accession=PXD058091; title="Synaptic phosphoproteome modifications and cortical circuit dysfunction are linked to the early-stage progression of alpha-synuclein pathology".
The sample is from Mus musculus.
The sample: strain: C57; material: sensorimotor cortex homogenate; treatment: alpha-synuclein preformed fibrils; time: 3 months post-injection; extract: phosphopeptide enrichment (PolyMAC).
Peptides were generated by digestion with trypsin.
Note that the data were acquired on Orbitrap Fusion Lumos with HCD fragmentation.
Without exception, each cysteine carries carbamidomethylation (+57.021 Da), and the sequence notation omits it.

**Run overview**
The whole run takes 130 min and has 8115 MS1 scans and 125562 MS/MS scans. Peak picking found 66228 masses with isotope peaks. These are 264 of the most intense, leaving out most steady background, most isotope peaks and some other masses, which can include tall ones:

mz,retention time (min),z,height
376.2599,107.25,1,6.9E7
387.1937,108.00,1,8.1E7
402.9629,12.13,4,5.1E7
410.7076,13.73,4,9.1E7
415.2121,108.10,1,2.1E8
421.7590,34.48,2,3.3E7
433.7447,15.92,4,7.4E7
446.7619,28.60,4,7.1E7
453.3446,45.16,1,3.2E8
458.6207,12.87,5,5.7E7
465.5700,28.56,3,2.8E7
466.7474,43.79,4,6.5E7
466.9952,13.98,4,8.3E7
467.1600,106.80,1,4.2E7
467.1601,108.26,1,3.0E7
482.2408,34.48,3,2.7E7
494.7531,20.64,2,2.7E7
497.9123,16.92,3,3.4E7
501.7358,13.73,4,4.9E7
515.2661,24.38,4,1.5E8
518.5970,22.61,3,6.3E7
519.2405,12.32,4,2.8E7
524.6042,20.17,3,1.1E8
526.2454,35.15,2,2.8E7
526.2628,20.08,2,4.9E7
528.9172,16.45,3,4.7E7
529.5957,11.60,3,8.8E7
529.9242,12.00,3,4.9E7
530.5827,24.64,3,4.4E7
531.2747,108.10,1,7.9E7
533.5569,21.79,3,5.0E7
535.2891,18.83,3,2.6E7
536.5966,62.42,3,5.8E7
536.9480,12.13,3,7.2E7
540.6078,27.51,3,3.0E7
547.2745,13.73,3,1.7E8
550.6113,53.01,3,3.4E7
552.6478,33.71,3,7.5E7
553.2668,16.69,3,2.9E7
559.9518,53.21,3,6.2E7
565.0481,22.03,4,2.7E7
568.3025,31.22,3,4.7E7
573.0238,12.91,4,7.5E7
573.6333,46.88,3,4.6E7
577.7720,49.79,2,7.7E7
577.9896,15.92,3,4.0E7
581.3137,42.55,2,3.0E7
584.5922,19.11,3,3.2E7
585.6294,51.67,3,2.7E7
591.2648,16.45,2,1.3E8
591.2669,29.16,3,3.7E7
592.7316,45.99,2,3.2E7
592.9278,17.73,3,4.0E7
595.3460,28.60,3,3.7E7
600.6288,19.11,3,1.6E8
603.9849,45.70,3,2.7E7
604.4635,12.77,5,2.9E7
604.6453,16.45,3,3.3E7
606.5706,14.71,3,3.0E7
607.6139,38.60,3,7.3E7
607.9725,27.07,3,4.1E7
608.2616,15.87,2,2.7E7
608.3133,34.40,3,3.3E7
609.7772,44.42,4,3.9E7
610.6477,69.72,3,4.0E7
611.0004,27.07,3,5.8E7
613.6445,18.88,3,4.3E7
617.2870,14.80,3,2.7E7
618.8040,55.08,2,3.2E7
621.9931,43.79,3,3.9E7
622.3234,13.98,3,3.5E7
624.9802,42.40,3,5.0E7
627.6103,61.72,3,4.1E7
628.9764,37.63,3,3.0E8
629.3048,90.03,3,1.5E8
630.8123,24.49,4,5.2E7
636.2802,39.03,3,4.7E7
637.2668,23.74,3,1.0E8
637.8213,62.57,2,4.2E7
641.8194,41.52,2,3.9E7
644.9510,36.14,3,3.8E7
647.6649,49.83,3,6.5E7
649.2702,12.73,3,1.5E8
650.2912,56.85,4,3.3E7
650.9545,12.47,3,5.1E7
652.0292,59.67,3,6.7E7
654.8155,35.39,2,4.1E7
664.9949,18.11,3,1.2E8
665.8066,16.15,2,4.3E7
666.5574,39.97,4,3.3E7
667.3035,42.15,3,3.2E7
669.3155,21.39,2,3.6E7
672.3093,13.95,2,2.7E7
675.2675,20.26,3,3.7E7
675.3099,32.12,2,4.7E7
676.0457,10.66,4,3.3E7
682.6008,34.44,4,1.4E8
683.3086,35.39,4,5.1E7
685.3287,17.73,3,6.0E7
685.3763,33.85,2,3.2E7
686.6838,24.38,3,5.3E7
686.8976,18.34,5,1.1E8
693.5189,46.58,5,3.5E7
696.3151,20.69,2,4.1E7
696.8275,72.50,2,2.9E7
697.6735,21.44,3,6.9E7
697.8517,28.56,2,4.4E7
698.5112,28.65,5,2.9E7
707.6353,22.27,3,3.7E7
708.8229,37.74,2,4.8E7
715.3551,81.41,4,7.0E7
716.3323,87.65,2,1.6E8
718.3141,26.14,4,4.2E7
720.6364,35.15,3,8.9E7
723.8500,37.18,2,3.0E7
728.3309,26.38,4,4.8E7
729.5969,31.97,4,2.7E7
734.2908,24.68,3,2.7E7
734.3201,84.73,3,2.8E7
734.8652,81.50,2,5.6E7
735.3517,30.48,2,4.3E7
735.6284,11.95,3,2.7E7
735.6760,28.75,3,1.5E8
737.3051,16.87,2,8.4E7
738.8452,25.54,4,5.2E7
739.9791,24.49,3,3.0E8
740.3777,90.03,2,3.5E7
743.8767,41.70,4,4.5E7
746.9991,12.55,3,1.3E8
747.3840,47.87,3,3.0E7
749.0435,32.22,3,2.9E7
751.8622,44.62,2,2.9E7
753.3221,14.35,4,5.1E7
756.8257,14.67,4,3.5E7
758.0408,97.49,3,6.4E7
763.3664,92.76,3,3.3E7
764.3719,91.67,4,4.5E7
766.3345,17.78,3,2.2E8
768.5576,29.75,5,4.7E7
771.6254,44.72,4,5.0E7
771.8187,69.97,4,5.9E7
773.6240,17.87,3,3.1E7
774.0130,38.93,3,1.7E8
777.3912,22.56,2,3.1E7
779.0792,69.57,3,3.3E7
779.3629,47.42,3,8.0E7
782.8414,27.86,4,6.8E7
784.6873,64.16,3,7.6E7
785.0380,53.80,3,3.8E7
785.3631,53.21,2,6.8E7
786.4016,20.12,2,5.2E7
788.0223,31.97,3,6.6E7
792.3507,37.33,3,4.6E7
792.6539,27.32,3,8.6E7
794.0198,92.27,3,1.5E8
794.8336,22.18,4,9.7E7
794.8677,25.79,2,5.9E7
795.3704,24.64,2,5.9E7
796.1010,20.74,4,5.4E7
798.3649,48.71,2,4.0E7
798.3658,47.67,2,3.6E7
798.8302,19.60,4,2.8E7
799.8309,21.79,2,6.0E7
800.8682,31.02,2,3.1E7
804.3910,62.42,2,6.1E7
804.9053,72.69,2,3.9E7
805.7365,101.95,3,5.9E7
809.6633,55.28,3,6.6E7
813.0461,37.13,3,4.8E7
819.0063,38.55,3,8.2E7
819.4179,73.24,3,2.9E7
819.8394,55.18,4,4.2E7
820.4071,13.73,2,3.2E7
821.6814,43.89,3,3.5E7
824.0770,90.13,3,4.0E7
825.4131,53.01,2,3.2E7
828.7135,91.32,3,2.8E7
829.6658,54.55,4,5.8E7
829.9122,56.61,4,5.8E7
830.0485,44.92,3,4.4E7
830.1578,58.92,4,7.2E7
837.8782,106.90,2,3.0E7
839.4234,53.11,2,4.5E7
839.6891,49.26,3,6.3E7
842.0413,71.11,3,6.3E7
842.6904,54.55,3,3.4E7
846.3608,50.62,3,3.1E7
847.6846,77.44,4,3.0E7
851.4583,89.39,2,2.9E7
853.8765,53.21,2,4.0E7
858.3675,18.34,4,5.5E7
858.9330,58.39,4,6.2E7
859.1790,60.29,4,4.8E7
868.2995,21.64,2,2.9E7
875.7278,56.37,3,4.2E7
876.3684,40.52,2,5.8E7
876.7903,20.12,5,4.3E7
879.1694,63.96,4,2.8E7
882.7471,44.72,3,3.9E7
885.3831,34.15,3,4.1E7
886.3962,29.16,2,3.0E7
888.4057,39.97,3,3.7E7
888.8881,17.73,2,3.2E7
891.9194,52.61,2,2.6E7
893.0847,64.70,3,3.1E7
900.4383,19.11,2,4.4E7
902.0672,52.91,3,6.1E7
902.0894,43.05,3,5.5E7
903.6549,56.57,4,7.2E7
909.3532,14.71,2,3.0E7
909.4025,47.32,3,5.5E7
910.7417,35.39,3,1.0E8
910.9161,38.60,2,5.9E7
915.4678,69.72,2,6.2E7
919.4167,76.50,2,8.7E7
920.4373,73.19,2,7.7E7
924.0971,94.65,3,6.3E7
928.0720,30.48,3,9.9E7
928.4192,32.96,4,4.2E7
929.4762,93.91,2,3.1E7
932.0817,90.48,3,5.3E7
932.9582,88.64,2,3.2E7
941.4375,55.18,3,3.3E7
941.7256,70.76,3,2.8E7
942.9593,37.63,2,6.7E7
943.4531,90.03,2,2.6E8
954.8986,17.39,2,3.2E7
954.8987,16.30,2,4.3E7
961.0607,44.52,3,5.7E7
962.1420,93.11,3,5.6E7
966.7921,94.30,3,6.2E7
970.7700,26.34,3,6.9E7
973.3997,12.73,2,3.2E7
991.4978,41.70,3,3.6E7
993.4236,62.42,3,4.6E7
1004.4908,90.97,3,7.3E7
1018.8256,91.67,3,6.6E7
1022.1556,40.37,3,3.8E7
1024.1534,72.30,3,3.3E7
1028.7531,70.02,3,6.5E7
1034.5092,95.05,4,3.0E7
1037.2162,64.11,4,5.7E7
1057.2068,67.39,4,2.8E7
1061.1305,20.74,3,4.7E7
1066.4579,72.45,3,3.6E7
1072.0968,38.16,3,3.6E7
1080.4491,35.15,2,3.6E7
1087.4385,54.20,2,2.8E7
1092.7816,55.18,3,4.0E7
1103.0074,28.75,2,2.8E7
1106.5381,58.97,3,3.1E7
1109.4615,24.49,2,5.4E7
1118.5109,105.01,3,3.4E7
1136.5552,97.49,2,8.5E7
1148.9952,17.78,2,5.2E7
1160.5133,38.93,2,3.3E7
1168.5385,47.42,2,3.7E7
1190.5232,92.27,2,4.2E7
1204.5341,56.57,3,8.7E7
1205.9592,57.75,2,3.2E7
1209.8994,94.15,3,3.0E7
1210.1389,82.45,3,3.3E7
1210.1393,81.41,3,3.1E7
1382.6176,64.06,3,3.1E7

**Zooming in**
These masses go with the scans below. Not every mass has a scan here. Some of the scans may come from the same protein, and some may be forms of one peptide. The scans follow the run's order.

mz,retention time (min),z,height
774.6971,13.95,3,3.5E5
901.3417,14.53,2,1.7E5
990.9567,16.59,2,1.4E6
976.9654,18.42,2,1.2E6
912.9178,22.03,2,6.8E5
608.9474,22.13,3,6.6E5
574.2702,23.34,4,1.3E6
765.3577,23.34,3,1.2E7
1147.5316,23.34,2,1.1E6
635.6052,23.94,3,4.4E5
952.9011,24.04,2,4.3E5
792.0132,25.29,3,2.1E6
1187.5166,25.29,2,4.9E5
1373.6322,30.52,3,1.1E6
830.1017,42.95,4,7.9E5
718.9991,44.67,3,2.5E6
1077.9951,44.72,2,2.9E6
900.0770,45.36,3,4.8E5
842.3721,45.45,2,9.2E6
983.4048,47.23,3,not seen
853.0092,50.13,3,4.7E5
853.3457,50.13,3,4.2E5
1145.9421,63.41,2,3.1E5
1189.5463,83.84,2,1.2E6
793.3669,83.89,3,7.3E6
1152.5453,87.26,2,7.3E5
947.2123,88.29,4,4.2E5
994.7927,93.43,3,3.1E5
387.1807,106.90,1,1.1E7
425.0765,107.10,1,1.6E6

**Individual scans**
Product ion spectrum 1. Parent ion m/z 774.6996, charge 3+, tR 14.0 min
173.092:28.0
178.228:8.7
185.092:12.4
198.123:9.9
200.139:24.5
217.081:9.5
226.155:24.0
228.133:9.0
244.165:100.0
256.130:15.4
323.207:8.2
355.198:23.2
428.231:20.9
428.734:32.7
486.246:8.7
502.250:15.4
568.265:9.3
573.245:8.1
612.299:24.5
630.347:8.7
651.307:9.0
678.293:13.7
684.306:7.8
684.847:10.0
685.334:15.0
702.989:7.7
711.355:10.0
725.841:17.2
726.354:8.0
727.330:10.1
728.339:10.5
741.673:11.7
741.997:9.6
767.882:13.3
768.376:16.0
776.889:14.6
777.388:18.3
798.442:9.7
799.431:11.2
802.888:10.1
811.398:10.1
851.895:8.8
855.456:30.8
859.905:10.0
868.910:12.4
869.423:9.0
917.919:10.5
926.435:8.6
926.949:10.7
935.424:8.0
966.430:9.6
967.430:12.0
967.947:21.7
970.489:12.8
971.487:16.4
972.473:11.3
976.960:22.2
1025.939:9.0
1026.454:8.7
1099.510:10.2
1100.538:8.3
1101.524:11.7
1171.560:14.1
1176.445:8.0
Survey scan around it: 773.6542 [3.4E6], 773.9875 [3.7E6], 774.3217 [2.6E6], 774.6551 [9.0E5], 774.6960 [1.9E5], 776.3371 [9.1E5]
Explained peaks: none made
Sequences that fit: no reliable match

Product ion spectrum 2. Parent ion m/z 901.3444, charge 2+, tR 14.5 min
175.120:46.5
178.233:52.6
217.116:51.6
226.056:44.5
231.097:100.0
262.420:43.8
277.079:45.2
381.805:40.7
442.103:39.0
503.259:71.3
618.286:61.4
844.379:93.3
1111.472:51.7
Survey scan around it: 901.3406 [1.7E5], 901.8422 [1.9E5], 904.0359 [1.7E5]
Explained peaks:
| m/z | ion |
|---|---|
| 175.120 | y1+ |
| 231.097 | b2+ |
| 503.259 | y4+ |
| 618.286 | y5+ |
| 844.379 | y7+ |
Sequences that fit:
#1 TEADSTS[Phospho]EGPEDEAQR, weak
#2 TEADS[Phospho]TSEGPEDEAQR, very weak
#3 TEADST[Phospho]SEGPEDEAQR, very weak
Too few site-determining ions to place the modification firmly.
Protein: Inverted formin-2 (Inf2, Q0GNC1)

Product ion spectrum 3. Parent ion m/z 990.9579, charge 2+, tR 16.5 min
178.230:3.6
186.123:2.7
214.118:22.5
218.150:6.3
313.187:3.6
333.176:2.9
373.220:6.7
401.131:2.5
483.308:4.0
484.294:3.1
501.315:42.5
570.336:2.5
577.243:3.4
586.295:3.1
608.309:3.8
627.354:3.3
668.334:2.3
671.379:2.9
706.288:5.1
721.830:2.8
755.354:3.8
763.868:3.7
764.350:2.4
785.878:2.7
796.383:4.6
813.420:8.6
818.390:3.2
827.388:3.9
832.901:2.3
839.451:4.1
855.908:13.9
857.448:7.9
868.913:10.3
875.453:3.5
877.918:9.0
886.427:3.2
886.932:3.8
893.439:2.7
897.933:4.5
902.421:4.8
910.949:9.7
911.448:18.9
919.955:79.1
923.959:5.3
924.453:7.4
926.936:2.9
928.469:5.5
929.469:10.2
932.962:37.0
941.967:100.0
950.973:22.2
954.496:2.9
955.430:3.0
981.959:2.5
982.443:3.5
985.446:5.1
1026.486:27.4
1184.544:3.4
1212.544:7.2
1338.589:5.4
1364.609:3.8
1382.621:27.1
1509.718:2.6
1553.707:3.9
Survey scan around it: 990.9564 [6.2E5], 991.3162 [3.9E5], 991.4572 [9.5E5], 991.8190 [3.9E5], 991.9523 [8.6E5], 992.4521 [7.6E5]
Explained peaks:
| m/z | ion |
|---|---|
| 186.123 | a2+ |
| 214.118 | b2+ |
| 313.187 | b3+ |
| 483.308 | y4-H2O+ |
| 484.294 | y4-NH3+ |
| 501.315 | y4+ |
| 570.336 | y5-H2O+ |
| 608.309 | y11-H3PO4++ |
| 668.334 | b6+ |
| 671.379 | y6-H3PO4+ |
| 721.830 | y12++ |
| 755.354 | b7+ |
| 785.878 | y14-H3PO4++ |
| 818.390 | b15-H3PO4++ |
| 857.448 | y8-H3PO4+ |
| 868.913 | b16-H3PO4++ |
| 893.439 | b8-H2O+ |
| 911.448 | b8+ |
| 941.967 | precursor-H3PO4++ |
| 955.430 | y8+ |
| 981.959 | precursor-H2O++ |
| 982.443 | precursor-NH3++ |
| 1026.486 | b9+ |
| 1212.544 | b11+ |
| 1382.621 | b13-H3PO4+ |
Sequences that fit:
#1 VNVPEESRN[Deamidated]GET[Phospho]SPRTK, moderate
Protein: Gamma-adducin (Add3, Q9QYB5), if the peptide is right

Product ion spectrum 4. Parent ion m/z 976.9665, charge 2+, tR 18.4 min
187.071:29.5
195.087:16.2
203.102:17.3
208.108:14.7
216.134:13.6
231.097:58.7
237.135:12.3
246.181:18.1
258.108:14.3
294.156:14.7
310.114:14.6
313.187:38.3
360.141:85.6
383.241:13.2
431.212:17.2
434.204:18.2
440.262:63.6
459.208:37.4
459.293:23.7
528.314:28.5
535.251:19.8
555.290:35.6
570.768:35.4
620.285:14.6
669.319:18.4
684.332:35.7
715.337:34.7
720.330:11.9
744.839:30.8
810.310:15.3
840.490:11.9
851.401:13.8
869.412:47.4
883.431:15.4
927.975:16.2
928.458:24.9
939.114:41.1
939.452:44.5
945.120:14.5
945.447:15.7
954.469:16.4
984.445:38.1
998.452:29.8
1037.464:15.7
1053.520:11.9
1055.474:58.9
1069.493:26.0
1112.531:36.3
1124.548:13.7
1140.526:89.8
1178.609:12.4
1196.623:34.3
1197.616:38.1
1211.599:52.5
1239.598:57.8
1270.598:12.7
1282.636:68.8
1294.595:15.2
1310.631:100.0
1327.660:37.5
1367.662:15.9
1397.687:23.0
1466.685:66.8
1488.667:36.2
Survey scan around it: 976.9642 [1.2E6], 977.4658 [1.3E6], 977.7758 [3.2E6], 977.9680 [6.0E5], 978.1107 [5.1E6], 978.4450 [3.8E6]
Explained peaks:
| m/z | ion |
|---|---|
| 203.102 | a2+ |
| 231.097 | b2+ |
| 313.187 | int PSK |
| 360.141 | b3+ |
| 431.212 | a4+ |
| 459.208 | b4+ |
| 459.293 | y4+ |
| 528.314 | y5-H3PO4+ |
| 840.490 | y8-H3PO4+ |
| 927.975 | precursor-H3PO4++ |
| 1196.623 | y12-H3PO4+ |
| 1197.616 | y12-H3PO4+ M+1 |
| 1294.595 | y12+ |
| 1310.631 | b13-NH3+ |
| 1327.660 | b13+ |
Sequences that fit:
#1 TEEVLSPDGSPSKS[Phospho]PSKK, moderate
Protein: Gamma-adducin (Add3, Q9QYB5), if the peptide is right

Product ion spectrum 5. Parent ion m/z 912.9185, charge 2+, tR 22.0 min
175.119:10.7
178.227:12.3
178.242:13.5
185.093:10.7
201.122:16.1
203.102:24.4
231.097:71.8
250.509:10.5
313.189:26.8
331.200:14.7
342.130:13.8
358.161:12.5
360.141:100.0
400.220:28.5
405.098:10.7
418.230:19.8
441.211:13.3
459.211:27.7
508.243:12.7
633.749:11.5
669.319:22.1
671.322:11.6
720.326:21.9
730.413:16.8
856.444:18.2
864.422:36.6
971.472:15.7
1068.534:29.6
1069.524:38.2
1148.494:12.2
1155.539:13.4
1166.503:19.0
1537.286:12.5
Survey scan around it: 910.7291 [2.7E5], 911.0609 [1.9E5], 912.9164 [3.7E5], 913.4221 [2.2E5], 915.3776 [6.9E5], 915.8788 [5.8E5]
Explained peaks:
| m/z | ion |
|---|---|
| 185.093 | int SP |
| 201.122 | int LS |
| 203.102 | a2+ |
| 231.097 | b2+ |
| 313.189 | y3-H2O+ |
| 331.200 | y3+ |
| 342.130 | b3-H2O+ |
| 358.161 | int EEV |
| 360.141 | b3+ |
| 400.220 | y4-H2O+ |
| 418.230 | y4+ |
| 459.211 | b4+ |
| 730.413 | y7+ |
| 856.444 | y9-H3PO4+ |
| 971.472 | y10-H3PO4+ |
| 1068.534 | y11-H3PO4+ |
| 1148.494 | y11-H2O+ |
| 1166.503 | y11+ |
Sequences that fit:
#1 TEEVLSPDGS[Phospho]PSKSPSK, strong
Protein: Gamma-adducin (Add3, Q9QYB5)

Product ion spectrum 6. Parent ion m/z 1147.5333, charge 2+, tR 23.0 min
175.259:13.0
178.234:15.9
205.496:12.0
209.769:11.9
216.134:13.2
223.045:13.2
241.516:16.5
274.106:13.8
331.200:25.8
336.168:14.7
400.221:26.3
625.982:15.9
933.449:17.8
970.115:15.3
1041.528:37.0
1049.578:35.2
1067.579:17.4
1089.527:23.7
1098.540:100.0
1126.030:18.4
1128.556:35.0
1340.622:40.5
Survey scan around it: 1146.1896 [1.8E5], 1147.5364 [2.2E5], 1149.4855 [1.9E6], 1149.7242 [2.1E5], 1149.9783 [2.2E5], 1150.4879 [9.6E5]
Explained peaks:
| m/z | ion |
|---|---|
| 216.134 | y2-H2O+ |
| 331.200 | y3+ |
| 400.221 | y4-H3PO4+ |
| 933.449 | b18-H3PO4++ |
| 1041.528 | b9+ |
| 1098.540 | precursor-H3PO4++ |
| 1128.556 | b10+ |
| 1340.622 | b12+ |
Sequences that fit:
#1 SPERTEEVLSPDGSPSKS[Phospho]PSK, moderate
Protein: Gamma-adducin (Add3, Q9QYB5), if the peptide is right

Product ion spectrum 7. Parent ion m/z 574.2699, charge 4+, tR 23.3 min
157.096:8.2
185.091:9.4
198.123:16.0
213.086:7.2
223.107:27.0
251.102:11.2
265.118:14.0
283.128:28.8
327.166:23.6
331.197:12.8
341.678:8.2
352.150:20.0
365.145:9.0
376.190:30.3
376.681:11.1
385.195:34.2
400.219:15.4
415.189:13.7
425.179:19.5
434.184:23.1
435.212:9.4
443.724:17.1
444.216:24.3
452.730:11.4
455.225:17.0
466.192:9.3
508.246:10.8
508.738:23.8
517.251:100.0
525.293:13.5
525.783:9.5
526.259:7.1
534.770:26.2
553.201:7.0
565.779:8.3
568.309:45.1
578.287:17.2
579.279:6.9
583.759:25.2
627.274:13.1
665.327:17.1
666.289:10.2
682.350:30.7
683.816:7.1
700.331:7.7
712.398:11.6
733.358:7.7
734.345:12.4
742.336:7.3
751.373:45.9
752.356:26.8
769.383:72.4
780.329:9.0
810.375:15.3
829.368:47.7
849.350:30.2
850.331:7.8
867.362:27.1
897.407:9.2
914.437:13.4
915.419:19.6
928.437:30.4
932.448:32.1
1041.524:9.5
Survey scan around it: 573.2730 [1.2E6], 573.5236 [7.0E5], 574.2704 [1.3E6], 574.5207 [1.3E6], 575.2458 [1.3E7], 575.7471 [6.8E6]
Compared with scan 5, this peptide measures about 469.23 Da heavier. The peaks in common include that scan's y3+. Shifted by that mass: scan 5's b2+ to 700.331 (b6+ here), b3+ to 829.368 (b7+ here), b4+ to 928.437 (b8+ here).
Explained peaks:
| m/z | ion |
|---|---|
| 157.096 | a2+ |
| 185.091 | b2+ |
| 331.197 | y3+ |
| 400.219 | y4-H3PO4+ |
| 415.189 | b7++ |
| 534.770 | y11-H3PO4++ |
| 578.287 | y12-H3PO4++ |
| 583.759 | y11++ |
| 627.274 | y12++ |
| 683.816 | y13++ |
| 700.331 | b6+ |
| 712.398 | y7-H3PO4+ |
| 742.336 | int PERTEE |
| 810.375 | y7+ |
| 829.368 | b7+ |
| 897.407 | y8+ |
| 928.437 | b8+ |
| 1041.524 | b9+ |
Sequences that fit:
#1 SPERTEEVLSPDGSPSKS[Phospho]PSK, strong
#2 SPERTEEVLSPDGSPS[Phospho]KSPSK, very weak
Too few site-determining ions to place the modification firmly.
Protein: Gamma-adducin (Add3, Q9QYB5)

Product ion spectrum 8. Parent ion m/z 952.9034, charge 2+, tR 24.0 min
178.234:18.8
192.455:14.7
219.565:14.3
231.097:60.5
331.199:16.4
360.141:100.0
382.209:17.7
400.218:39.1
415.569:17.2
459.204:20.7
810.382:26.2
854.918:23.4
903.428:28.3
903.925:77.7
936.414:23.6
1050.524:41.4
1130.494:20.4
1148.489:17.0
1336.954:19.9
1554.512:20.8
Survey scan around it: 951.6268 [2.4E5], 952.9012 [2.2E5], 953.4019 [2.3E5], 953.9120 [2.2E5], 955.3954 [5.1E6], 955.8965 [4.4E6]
Relative to scan 5, the neutral mass is about 79.97 Da heavier. The peaks in common include that scan's b2+, b3+, b4+ and y3+. Shifted by that mass: that scan's y7+ to 810.382.
Explained peaks:
| m/z | ion |
|---|---|
| 231.097 | b2+ |
| 331.199 | y3+ |
| 360.141 | b3+ |
| 400.218 | y4-H3PO4+ |
| 459.204 | b4+ |
| 810.382 | y7+ |
| 903.925 | precursor-H3PO4++ |
| 936.414 | y9-H3PO4+ |
| 1148.489 | y11-H3PO4+ |
Sequences that fit:
#1 TEEVLSPDGS[Phospho]PSKS[Phospho]PSK, strong
Protein: Gamma-adducin (Add3, Q9QYB5)

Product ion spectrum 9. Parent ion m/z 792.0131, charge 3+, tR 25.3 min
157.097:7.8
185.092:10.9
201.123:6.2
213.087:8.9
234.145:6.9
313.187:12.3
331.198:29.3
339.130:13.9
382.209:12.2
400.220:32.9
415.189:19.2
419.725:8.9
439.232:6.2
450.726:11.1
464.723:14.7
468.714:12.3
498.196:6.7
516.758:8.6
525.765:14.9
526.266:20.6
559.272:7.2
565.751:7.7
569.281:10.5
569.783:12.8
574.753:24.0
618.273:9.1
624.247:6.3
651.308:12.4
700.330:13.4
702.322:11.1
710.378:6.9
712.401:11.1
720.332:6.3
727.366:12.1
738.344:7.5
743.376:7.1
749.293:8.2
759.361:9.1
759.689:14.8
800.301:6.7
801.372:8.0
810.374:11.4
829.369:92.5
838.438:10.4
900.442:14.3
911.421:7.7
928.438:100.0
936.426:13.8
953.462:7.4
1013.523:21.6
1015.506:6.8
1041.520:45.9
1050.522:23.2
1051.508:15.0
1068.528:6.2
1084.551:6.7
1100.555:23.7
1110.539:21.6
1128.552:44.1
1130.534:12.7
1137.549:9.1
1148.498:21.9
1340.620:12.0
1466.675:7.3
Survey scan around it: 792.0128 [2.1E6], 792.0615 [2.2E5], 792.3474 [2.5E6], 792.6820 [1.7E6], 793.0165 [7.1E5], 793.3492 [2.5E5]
Compared with scan 7, this peptide measures about 79.97 Da heavier. Recurring here: scan 7's b2+, b6+, b7+, b7++, b8+, b9+, y3+ and y7+.
Explained peaks:
| m/z | ion |
|---|---|
| 157.097 | a2+ |
| 185.092 | b2+ |
| 201.123 | int LS |
| 213.087 | int PD |
| 234.145 | y2+ |
| 313.187 | y3-H2O+ |
| 331.198 | y3+ |
| 400.220 | y4-H3PO4+ |
| 415.189 | b7++ |
| 464.723 | b8++ |
| 468.714 | y9-H3PO4++ |
| 498.196 | y4+ |
| 574.753 | y11-H3PO4++ |
| 618.273 | y12-H3PO4++ |
| 700.330 | b6+ |
| 712.401 | y7-H3PO4+ |
| 759.361 | precursor-H3PO4+++ |
| 759.689 | precursor-H3PO4+++ M+1 |
| 801.372 | a7+ |
| 810.374 | y7+ |
| 829.369 | b7+ |
| 900.442 | a8+ |
| 928.438 | b8+ |
| 936.426 | y9-H3PO4+ |
| 1013.523 | a9+ |
| 1041.520 | b9+ |
| 1100.555 | a10+ |
| 1110.539 | b10-H2O+ |
| 1128.552 | b10+ |
| 1148.498 | y11-H3PO4+ |
| 1466.675 | b14-H3PO4+ |
Sequences that fit:
#1 SPERTEEVLSPDGS[Phospho]PSKS[Phospho]PSK, strong
Protein: Gamma-adducin (Add3, Q9QYB5)

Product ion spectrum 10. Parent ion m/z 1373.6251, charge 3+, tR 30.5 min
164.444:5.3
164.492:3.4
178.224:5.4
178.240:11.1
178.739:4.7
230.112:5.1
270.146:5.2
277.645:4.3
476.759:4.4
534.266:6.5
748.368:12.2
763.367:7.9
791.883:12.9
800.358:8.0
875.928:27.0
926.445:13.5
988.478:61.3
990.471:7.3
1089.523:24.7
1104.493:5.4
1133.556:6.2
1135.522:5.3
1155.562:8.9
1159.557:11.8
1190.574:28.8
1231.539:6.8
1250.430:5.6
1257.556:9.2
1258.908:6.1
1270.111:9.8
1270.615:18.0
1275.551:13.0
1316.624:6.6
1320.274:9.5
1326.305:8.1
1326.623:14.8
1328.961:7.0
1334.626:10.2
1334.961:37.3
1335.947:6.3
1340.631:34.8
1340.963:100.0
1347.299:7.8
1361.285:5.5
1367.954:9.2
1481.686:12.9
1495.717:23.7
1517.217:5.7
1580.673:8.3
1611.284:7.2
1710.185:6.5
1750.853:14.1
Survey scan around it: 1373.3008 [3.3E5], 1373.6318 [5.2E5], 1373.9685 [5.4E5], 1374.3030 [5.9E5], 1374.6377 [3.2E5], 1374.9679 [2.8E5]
Explained peaks:
| m/z | ion |
|---|---|
| 230.112 | b2+ |
| 270.146 | int PAT |
| 534.266 | y5+ |
| 748.368 | y14++ |
| 763.367 | y7+ |
| 791.883 | y15++ |
| 800.358 | b7-H3PO4+ |
| 875.928 | y17++ |
| 926.445 | y18++ |
| 988.478 | y9+ |
| 1089.523 | y10+ |
| 1135.522 | y22++ |
| 1190.574 | y11+ |
| 1270.111 | y25++ |
| 1270.615 | y25++ M+1 |
| 1334.626 | y26++ |
| 1340.963 | precursor-H3PO4+++ |
| 1367.954 | precursor-NH3+++ |
| 1495.717 | y14+ |
| 1517.217 | b29-H3PO4++ |
| 1580.673 | b13+ |
| 1611.284 | y31++ |
| 1750.853 | y17+ |
Sequences that fit:
#1 TQS[Phospho]EESRPQSLQQ[Deamidated]PATSTTETPASPAHTTPQTQNTSGR, very weak
#2 TQS[Phospho]EESRPQSLQQPATSTTETPASPAHTTPQTQNTSGR picked at isotope +1, very weak
#3 TQSEES[Phospho]RPQSLQQPATSTTETPASPAHTTPQTQNTSGR picked at isotope +1, very weak
#4 TQS[Phospho]EESRPQSLQ[Deamidated]QPATSTTETPASPAHTTPQTQNTSGR, very weak
Protein: Cyclic AMP-dependent transcription factor ATF-2 (Atf2, P16951), if the peptide is right

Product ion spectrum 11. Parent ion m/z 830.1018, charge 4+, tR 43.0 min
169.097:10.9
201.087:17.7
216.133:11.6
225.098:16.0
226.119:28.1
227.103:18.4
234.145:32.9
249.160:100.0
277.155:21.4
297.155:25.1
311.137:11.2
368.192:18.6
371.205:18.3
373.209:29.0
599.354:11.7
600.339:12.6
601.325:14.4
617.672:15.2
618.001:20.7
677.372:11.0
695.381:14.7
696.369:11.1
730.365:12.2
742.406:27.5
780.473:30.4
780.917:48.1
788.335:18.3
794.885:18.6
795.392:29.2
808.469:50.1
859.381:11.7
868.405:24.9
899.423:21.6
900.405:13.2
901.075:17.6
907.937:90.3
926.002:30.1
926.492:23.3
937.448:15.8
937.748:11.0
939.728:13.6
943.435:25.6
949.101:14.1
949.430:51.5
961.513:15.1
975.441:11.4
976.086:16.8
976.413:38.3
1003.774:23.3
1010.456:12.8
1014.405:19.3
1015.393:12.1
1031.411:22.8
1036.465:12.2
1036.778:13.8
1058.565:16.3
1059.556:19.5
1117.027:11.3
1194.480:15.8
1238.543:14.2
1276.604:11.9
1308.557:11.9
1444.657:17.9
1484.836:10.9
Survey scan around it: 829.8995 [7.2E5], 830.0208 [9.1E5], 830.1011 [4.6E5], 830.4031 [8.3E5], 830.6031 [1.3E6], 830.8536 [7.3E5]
Explained peaks:
| m/z | ion |
|---|---|
| 216.133 | y2-H2O+ |
| 234.145 | y2+ |
| 249.160 | a2+ |
| 277.155 | b2+ |
| 371.205 | y3+ |
| 601.325 | y10++ |
| 730.365 | y12++ |
| 794.885 | y13++ |
| 795.392 | y13++ M+1 |
| 899.423 | y15-NH3++ |
| 907.937 | y15++ |
| 1014.405 | y25+++ |
Sequences that fit:
#1 LYQDTRGS[Phospho]YGS[Phospho]DPEEEEYRQQLAAHSK, very weak
#2 LYQDT[Phospho]RGS[Phospho]YGSDPEEEEYRQQLAAHSK, very weak
#3 LYQDTRGS[Phospho]Y[Phospho]GSDPEEEEYRQQLAAHSK, very weak
#4 LYQDT[Phospho]RGSYGS[Phospho]DPEEEEYRQQLAAHSK, very weak
Too few site-determining ions to place the modification firmly.
Protein: Tight junction protein 2 (Tjp2, Q9Z0U1), if the peptide is right

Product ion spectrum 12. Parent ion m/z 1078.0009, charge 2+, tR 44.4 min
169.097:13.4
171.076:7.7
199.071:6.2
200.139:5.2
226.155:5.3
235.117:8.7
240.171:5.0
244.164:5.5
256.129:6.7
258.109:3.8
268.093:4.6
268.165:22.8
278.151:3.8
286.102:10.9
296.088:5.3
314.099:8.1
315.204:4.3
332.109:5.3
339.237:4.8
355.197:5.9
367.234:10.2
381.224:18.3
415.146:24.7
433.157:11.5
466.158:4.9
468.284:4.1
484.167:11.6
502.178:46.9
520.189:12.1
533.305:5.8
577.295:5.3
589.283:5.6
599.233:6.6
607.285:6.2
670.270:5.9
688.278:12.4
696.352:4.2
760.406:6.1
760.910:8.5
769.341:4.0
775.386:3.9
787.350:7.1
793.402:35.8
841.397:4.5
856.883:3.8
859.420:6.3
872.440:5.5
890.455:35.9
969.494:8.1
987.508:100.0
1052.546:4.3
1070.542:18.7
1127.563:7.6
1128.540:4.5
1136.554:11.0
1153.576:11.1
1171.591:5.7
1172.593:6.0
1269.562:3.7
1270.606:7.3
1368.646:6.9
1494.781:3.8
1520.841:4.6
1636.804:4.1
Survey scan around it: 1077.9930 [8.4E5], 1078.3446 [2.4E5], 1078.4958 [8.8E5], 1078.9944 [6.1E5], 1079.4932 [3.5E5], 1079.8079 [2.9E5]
Explained peaks:
| m/z | ion |
|---|---|
| 169.097 | int PA |
| 199.071 | b2-H2O+ |
| 235.117 | int PH |
| 256.129 | int SPA |
| 268.165 | int PAV |
| 314.099 | b3-H2O+ |
| 332.109 | b3+ |
| 355.197 | int SPAV |
| 367.234 | int PAVV |
| 381.224 | y3+ |
| 415.146 | b4-H2O+ |
| 433.157 | b4+ |
| 468.284 | int PAVVT |
| 502.178 | b5-H2O+ |
| 520.189 | b5+ |
| 599.233 | b6-H2O+ |
| 670.270 | b7-H2O+ |
| 688.278 | b7+ |
| 696.352 | y6+ |
| 769.341 | b8-H2O+ |
| 775.386 | y7-H2O+ |
| 787.350 | b8+ |
| 793.402 | y7+ |
| 872.440 | y8-H2O+ |
| 890.455 | y8+ |
| 969.494 | y9-H2O+ |
| 987.508 | y9+ |
| 1070.542 | y10-H3PO4+ |
| 1171.591 | y11-H3PO4+ |
| 1172.593 | y11-H3PO4+ M+1 |
| 1269.562 | y11+ |
| 1368.646 | y12+ |
Sequences that fit:
#1 [Acetyl]-SSDTSPAVVTT[Phospho]PPPPSMPHK, strong
#2 [Acetyl]-SSDTSPAVVT[Phospho]TPPPPSMPHK, very weak
Too few site-determining ions to place the modification firmly.
Protein: Gamma-adducin (Add3, Q9QYB5)

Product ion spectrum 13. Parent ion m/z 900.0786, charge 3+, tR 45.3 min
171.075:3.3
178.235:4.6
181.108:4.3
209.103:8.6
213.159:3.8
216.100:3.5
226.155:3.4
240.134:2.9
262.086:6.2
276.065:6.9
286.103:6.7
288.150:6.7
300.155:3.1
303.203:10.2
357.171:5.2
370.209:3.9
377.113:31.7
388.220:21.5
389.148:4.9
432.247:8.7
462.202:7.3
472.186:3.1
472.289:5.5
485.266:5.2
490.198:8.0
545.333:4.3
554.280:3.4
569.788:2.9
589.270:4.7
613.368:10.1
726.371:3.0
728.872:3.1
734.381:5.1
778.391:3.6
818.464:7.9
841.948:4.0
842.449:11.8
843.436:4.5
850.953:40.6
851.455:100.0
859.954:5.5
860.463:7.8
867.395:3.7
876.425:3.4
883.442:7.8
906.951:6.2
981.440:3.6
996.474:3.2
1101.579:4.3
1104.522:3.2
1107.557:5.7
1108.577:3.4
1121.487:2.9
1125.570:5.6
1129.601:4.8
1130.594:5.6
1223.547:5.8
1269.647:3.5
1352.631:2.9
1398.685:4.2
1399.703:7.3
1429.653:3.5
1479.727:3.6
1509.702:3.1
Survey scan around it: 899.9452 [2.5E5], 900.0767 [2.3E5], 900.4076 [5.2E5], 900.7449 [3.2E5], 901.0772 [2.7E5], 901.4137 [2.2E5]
Explained peaks:
| m/z | ion |
|---|---|
| 262.086 | b2+ |
| 300.155 | int IEG |
| 370.209 | y4-H2O+ |
| 377.113 | b3+ |
| 388.220 | y4+ |
| 389.148 | int CDI |
| 462.202 | a4+ |
| 472.186 | b4-H2O+ |
| 490.198 | b4+ |
| 589.270 | b5+ |
| 613.368 | y6+ |
| 867.395 | y8+ |
| 1125.570 | y11-H3PO4+ |
| 1223.547 | y11+ |
Sequences that fit:
#1 TCDIVIEGSQSPTSPVCSS[Phospho]PKPGSK, moderate
#2 TCDIVIEGSQSPTSPVCS[Phospho]SPKPGSK, very weak
Too few site-determining ions to place the modification firmly.
Protein: F-box only protein 10 (Fbxo10, Q7TQF2)

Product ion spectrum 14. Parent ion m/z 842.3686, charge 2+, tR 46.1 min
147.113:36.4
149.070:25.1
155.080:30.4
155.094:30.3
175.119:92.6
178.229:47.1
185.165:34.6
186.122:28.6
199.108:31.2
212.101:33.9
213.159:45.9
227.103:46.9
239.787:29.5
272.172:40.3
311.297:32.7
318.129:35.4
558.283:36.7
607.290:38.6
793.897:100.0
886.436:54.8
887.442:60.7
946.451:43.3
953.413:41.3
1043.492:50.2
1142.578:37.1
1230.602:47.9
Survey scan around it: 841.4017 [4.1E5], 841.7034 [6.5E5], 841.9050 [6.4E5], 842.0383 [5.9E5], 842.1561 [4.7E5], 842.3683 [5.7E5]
Explained peaks: none made
Sequences that fit: unassigned

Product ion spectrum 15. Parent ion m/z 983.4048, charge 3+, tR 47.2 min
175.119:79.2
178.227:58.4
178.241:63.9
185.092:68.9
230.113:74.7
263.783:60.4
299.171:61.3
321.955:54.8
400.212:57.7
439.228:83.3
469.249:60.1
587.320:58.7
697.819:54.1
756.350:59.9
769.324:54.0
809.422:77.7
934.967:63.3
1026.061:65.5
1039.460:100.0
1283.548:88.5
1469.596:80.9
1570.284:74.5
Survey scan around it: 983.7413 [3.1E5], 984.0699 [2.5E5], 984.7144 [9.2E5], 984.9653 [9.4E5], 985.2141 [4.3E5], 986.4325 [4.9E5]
Explained peaks:
| m/z | ion |
|---|---|
| 175.119 | y1+ |
| 185.092 | int PS |
| 230.113 | int QT |
| 299.171 | b3+ |
| 400.212 | b4+ |
| 439.228 | y3+ |
| 769.324 | b8-NH3+ |
| 809.422 | y6+ |
| 1039.460 | y8+ |
| 1283.548 | y10+ |
| 1469.596 | y12+ |
Sequences that fit:
#1 VAQTPDSSDGGLS[Phospho]PSGEDEDDEQLTYR, weak
#2 VAQTPDS[Phospho]SDGGLSPSGEDEDDEQLTYR, very weak
#3 VAQTPDSS[Phospho]DGGLSPSGEDEDDEQLTYR, very weak
#4 VAQTPDSSDGGLSPS[Phospho]GEDEDDEQLTYR, very weak
Too few site-determining ions to place the modification firmly.
Protein: F-box only protein 10 (Fbxo10, Q7TQF2)

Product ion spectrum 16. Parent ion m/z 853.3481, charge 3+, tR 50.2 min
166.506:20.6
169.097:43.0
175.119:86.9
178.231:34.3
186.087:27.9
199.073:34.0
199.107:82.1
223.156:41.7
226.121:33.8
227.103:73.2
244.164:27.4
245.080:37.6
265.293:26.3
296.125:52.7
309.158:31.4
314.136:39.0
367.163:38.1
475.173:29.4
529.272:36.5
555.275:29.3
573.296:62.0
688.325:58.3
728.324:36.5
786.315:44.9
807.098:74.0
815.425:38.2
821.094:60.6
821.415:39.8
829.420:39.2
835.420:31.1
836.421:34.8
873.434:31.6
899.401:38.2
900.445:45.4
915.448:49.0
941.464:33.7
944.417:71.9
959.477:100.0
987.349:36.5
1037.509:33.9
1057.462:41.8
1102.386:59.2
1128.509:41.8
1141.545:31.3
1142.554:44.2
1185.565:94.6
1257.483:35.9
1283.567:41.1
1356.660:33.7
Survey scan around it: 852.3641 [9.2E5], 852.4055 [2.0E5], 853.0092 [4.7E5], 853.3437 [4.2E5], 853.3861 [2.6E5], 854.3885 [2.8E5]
Explained peaks:
| m/z | ion |
|---|---|
| 175.119 | y1+ |
| 296.125 | int PES-H2O |
| 314.136 | int PES |
| 573.296 | y5-H3PO4+ |
| 688.325 | y6-H3PO4+ |
| 728.324 | y13++ |
| 786.315 | y6+ |
| 899.401 | y7+ |
| 959.477 | y9-H3PO4+ |
| 987.349 | b10+ |
| 1057.462 | y9+ |
| 1102.386 | b11+ |
| 1185.565 | y11-H3PO4+ |
| 1283.567 | y11+ |
Sequences that fit:
#1 TGPGEDEDGEDTAPESALDTS[Phospho]LDR picked at isotope +1, moderate
#2 TGPGEDEDGEDTAPESALDT[Phospho]SLDR picked at isotope +1, very weak
Too few site-determining ions to place the modification firmly.
Protein: Inverted formin-2 (Inf2, Q0GNC1)

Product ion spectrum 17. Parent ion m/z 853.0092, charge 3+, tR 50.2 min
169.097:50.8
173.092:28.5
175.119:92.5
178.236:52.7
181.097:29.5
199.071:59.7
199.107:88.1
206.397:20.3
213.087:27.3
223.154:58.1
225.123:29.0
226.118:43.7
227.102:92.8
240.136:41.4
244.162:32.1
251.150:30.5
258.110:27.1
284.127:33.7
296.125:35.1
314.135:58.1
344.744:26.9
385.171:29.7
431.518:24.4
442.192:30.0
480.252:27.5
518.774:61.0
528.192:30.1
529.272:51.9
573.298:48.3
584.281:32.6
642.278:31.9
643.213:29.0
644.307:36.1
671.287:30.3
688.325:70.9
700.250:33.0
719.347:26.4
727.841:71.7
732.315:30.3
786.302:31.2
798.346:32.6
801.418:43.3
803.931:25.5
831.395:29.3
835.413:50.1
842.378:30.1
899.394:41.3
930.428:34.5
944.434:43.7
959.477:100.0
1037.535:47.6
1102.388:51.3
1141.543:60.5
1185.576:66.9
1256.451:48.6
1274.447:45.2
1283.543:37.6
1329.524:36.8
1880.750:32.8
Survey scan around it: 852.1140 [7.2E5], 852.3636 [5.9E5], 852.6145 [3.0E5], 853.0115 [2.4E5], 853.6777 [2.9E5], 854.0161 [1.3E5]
Explained peaks:
| m/z | ion |
|---|---|
| 175.119 | y1+ |
| 296.125 | int PES-H2O |
| 314.135 | int PES |
| 385.171 | int DTAP |
| 442.192 | b5+ |
| 480.252 | y9-H3PO4++ |
| 528.192 | int PGEDE |
| 573.298 | y5-H3PO4+ |
| 642.278 | y11++ |
| 671.287 | y5+ |
| 688.325 | y6-H3PO4+ |
| 786.302 | y6+ |
| 801.418 | y7-H3PO4+ |
| 899.394 | y7+ |
| 959.477 | y9-H3PO4+ |
| 1102.388 | b11+ |
| 1185.576 | y11-H3PO4+ |
| 1256.451 | b13-H2O+ |
| 1274.447 | b13+ |
| 1283.543 | y11+ |
Sequences that fit:
#1 TGPGEDEDGEDTAPESALDTS[Phospho]LDR, weak
#2 TGPGEDEDGEDTAPESALDT[Phospho]SLDR, very weak
Too few site-determining ions to place the modification firmly.
Protein: Inverted formin-2 (Inf2, Q0GNC1)

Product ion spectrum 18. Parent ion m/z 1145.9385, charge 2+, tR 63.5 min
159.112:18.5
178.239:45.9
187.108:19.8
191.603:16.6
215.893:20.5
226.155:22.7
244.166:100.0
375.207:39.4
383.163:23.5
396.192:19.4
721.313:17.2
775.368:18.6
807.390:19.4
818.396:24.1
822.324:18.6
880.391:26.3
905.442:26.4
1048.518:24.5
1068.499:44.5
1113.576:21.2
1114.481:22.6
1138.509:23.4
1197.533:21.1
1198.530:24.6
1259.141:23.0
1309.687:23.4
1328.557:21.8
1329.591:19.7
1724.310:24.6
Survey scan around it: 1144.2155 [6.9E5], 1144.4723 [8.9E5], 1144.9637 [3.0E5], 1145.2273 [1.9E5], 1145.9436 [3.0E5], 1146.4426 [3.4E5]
Explained peaks:
| m/z | ion |
|---|---|
| 159.112 | a2+ |
| 187.108 | b2+ |
| 226.155 | y2-H2O+ |
| 244.166 | y2+ |
| 375.207 | y3+ |
| 905.442 | y8+ |
| 1068.499 | y9+ |
| 1197.533 | y10+ |
| 1198.530 | y10+ M+1 |
Sequences that fit:
#1 SVAS[Phospho]NQS[Phospho]EMEYSSLQDMPK, moderate
#2 S[Phospho]VASNQS[Phospho]EMEYSSLQDMPK, very weak
Too few site-determining ions to place the modification firmly.
Protein: Cell cycle and apoptosis regulator protein 2 (Ccar2, Q8VDP4)

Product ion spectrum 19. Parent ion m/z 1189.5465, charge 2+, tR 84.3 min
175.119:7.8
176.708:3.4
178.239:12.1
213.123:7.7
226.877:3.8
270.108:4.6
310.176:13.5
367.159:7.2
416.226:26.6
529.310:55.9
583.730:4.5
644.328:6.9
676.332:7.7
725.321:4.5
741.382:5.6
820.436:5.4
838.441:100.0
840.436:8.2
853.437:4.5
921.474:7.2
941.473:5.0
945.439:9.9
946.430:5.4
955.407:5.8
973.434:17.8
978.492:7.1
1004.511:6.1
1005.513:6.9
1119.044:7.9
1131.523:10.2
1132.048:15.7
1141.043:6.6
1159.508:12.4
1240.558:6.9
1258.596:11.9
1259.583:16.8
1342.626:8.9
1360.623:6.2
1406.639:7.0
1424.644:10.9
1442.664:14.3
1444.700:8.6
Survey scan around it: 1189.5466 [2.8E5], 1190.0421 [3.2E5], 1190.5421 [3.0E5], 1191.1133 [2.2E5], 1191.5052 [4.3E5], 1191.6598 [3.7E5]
Explained peaks:
| m/z | ion |
|---|---|
| 175.119 | y1+ |
| 416.226 | y4+ |
| 529.310 | y5+ |
| 644.328 | y6+ |
| 741.382 | y7+ |
| 820.436 | y8-H2O+ |
| 838.441 | y8+ |
| 921.474 | y9-H3PO4+ |
| 945.439 | a10+ |
| 973.434 | b10+ |
| 1131.523 | a11+ |
| 1159.508 | b11+ |
| 1240.558 | b12-H2O+ |
| 1258.596 | b12+ |
| 1442.664 | b14-H3PO4+ |
Sequences that fit:
#1 SFGSGTELGHWVTT[Phospho]PPDIPGSR, strong
Protein: Mitochondrial outer membrane protein SLC25A46 (Slc25a46, Q9CQS4)

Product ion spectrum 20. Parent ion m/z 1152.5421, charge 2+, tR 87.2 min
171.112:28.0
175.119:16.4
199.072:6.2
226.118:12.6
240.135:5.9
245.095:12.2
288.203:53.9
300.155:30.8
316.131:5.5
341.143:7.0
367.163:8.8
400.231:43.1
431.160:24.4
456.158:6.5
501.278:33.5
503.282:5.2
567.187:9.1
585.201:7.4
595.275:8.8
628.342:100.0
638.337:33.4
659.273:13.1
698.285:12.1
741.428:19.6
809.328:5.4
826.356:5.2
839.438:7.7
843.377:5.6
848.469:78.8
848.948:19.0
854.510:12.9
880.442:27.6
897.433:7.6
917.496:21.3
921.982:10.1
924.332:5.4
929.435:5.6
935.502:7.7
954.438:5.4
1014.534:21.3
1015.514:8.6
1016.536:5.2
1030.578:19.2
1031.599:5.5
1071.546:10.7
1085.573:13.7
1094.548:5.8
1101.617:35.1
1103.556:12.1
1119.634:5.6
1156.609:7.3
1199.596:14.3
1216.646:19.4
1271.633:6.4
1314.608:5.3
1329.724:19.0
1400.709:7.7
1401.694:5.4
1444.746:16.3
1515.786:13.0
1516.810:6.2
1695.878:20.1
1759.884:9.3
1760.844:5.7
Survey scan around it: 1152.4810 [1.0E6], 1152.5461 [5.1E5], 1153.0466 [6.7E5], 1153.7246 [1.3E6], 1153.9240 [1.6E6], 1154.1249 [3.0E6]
Explained peaks:
| m/z | ion |
|---|---|
| 171.112 | b2+ |
| 175.119 | y1+ |
| 226.118 | int PQ |
| 245.095 | int PM[Oxidation] |
| 300.155 | b3+ |
| 316.131 | int PM[Oxidation]A |
| 400.231 | y3+ |
| 431.160 | int PM[Oxidation]AD |
| 501.278 | y4+ |
| 638.337 | y5+ |
| 659.273 | int PM[Oxidation]ADLD |
| 848.469 | y7+ |
| 880.442 | y16-H3PO4++ |
| 897.433 | y16-CH4SO++ |
| 917.496 | y8-H3PO4+ |
| 929.435 | y16++ |
| 1030.578 | y9-H3PO4+ |
| 1101.617 | y10-H3PO4+ |
| 1103.556 | precursor-H3PO4++ |
| 1199.596 | y10+ |
| 1216.646 | y11-H3PO4+ |
| 1314.608 | y11+ |
| 1329.724 | y12-H3PO4+ |
| 1444.746 | y13-H3PO4+ |
| 1515.786 | y14-H3PO4+ |
| 1759.884 | y16-H3PO4+ |
Sequences that fit:
#1 GIEFPM[Oxidation]ADLDALS[Phospho]PIHTPQR, very strong
Protein: TOM1-like protein 2 (Tom1l2, Q5SRX1)

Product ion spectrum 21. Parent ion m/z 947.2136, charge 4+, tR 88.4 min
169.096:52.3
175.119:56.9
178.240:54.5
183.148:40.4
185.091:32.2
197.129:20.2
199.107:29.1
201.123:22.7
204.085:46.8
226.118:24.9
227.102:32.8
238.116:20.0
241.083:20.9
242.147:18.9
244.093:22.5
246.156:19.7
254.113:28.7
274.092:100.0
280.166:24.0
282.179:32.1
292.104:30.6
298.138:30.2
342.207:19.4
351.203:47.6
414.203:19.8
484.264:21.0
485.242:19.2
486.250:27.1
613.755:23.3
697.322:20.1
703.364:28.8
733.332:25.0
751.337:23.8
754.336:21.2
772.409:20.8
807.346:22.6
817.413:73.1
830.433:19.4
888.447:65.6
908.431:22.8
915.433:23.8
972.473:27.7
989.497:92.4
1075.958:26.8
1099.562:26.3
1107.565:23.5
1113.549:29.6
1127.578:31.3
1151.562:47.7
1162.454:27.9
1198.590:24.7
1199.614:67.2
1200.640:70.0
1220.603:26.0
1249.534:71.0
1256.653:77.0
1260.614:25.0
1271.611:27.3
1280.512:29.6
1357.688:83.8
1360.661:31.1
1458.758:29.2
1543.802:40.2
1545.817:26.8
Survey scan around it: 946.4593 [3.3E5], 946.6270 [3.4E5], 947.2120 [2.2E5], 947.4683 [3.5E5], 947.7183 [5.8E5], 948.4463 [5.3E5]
Explained peaks:
| m/z | ion |
|---|---|
| 175.119 | y1+ |
| 185.091 | b2-H2O+ |
| 246.156 | y2+ |
| 282.179 | int PAL |
| 342.207 | y3-NH3+ |
| 414.203 | b5-H2O+ |
| 486.250 | y9-H2O++ |
| 703.364 | y6+ |
| 751.337 | b8-H3PO4+ |
| 772.409 | y15++ |
| 817.413 | y7+ |
| 888.447 | y8+ |
| 972.473 | y9-NH3+ |
| 989.497 | y9+ |
| 1199.614 | y11+ |
| 1256.653 | y12+ |
| 1280.512 | b13-H2O+ |
| 1357.688 | y13+ |
| 1543.802 | y15+ |
Sequences that fit:
#1 TTAGTYSS[Phospho]PPPASYSTLQAPALSVTGPITANSEQIAR, weak
#2 TTAGTY[Phospho]SSPPPASYSTLQAPALSVTGPITANSEQIAR, very weak
#3 TTAGTYS[Phospho]SPPPASYSTLQAPALSVTGPITANSEQIAR, very weak
#4 TT[Phospho]AGTYSSPPPASYSTLQAPALSVTGPITANSEQIAR, very weak
Too few site-determining ions to place the modification firmly.
Protein: TOM1-like protein 2 (Tom1l2, Q5SRX1), if the peptide is right

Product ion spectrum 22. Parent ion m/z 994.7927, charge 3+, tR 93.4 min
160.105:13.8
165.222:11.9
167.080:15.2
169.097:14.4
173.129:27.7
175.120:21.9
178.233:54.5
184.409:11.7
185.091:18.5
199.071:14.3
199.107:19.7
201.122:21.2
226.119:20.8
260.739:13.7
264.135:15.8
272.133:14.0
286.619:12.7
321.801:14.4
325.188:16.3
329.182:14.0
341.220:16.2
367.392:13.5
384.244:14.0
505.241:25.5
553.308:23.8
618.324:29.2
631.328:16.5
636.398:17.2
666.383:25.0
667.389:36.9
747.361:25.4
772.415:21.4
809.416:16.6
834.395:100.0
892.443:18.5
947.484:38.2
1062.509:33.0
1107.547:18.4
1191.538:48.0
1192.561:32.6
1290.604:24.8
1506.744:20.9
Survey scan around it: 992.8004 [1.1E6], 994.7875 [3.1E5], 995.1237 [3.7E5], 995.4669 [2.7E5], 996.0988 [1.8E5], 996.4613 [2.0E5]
Explained peaks:
| m/z | ion |
|---|---|
| 169.097 | int PA |
| 173.129 | int IS-CO |
| 175.120 | y1+ |
| 201.122 | int IS |
| 272.133 | y2-NH3+ |
| 325.188 | b3-H3PO4+ |
| 505.241 | y4+ |
| 553.308 | b5-H3PO4+ |
| 618.324 | y5+ |
| 666.383 | b6-H3PO4+ |
| 747.361 | y6+ |
| 834.395 | y7+ |
| 947.484 | y8+ |
| 1062.509 | y9+ |
| 1191.538 | y10+ |
| 1290.604 | y11+ |
Sequences that fit:
#1 QT[Phospho]LIN[Deamidated]IPALNDSDSEVEDISEIESNR, weak
#2 QTLINIPALNDS[Phospho]DSEVEDISEIESNR picked at isotope +1, very weak
#3 QTLINIPALNDSDS[Phospho]EVEDISEIESNR picked at isotope +1, very weak
Protein: Tight junction protein 2 (Tjp2, Q9Z0U1)

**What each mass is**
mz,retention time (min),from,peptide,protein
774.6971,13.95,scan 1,not assigned,-
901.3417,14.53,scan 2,TEADSTS[Phospho]EGPEDEAQR (site uncertain),Inf2
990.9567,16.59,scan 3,VNVPEESRN[Deamidated]GET[Phospho]SPRTK (uncertain),"Add3, if the peptide is right"
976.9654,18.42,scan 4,TEEVLSPDGSPSKS[Phospho]PSKK (uncertain),"Add3, if the peptide is right"
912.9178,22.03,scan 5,TEEVLSPDGS[Phospho]PSKSPSK,Add3
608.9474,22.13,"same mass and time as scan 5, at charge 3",TEEVLSPDGS[Phospho]PSKSPSK,Add3
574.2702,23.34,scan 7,SPERTEEVLSPDGSPSKS[Phospho]PSK (site uncertain),Add3
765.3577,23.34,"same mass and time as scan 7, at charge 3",SPERTEEVLSPDGSPSKS[Phospho]PSK (site uncertain),Add3
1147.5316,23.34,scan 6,SPERTEEVLSPDGSPSKS[Phospho]PSK (uncertain),"Add3, if the peptide is right"
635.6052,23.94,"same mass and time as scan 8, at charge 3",TEEVLSPDGS[Phospho]PSKS[Phospho]PSK,Add3
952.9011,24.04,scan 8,TEEVLSPDGS[Phospho]PSKS[Phospho]PSK,Add3
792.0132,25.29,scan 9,SPERTEEVLSPDGS[Phospho]PSKS[Phospho]PSK,Add3
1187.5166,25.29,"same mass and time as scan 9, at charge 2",SPERTEEVLSPDGS[Phospho]PSKS[Phospho]PSK,Add3
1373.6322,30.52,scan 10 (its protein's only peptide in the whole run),TQS[Phospho]EESRPQSLQQ[Deamidated]PATSTTETPASPAHTTPQTQNTSGR (only a guess),"Atf2, if the peptide is right (rests on one peptide)"
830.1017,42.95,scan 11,LYQDTRGS[Phospho]YGS[Phospho]DPEEEEYRQQLAAHSK (only a guess),"Tjp2, if the peptide is right"
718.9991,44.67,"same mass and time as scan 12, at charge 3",[Acetyl]-SSDTSPAVVTT[Phospho]PPPPSMPHK (site uncertain),Add3
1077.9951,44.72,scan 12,[Acetyl]-SSDTSPAVVTT[Phospho]PPPPSMPHK (site uncertain),Add3
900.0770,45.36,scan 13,TCDIVIEGSQSPTSPVCSS[Phospho]PKPGSK (site uncertain),Fbxo10
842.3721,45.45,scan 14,not assigned,-
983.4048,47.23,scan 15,VAQTPDSSDGGLS[Phospho]PSGEDEDDEQLTYR (site uncertain),Fbxo10
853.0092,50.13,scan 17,TGPGEDEDGEDTAPESALDTS[Phospho]LDR (site uncertain),Inf2
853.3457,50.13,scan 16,TGPGEDEDGEDTAPESALDTS[Phospho]LDR picked at isotope +1 (site uncertain),Inf2
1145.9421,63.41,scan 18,SVAS[Phospho]NQS[Phospho]EMEYSSLQDMPK (site uncertain),Ccar2
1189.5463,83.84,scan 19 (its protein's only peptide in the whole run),SFGSGTELGHWVTT[Phospho]PPDIPGSR,Slc25a46 (rests on one peptide)
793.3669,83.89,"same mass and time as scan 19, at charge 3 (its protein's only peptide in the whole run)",SFGSGTELGHWVTT[Phospho]PPDIPGSR,Slc25a46 (rests on one peptide)
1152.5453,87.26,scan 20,GIEFPM[Oxidation]ADLDALS[Phospho]PIHTPQR,Tom1l2
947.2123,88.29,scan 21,TTAGTYSS[Phospho]PPPASYSTLQAPALSVTGPITANSEQIAR (only a guess),"Tom1l2, if the peptide is right"
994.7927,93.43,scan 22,QT[Phospho]LIN[Deamidated]IPALNDSDSEVEDISEIESNR (modification uncertain),Tjp2
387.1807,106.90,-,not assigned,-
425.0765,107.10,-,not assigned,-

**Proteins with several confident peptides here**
- Scans 2, 16 and 17: 2 peptides of Inverted formin-2 (Inf2, Q0GNC1). These scans cover residues 1168-1183 and 1192-1215 of its 1273 residues.
- Scans 5, 7, 8, 9 and 12: 3 peptides of Gamma-adducin (Add3, Q9QYB5). These scans cover residues 2-21 and 664-684 of its 706 residues. Scans 3, 4 and 6 may belong here too.
- Scans 13 and 15: 2 peptides of F-box only protein 10 (Fbxo10, Q7TQF2). These scans cover residues 308-332 and 343-369 of its 950 residues.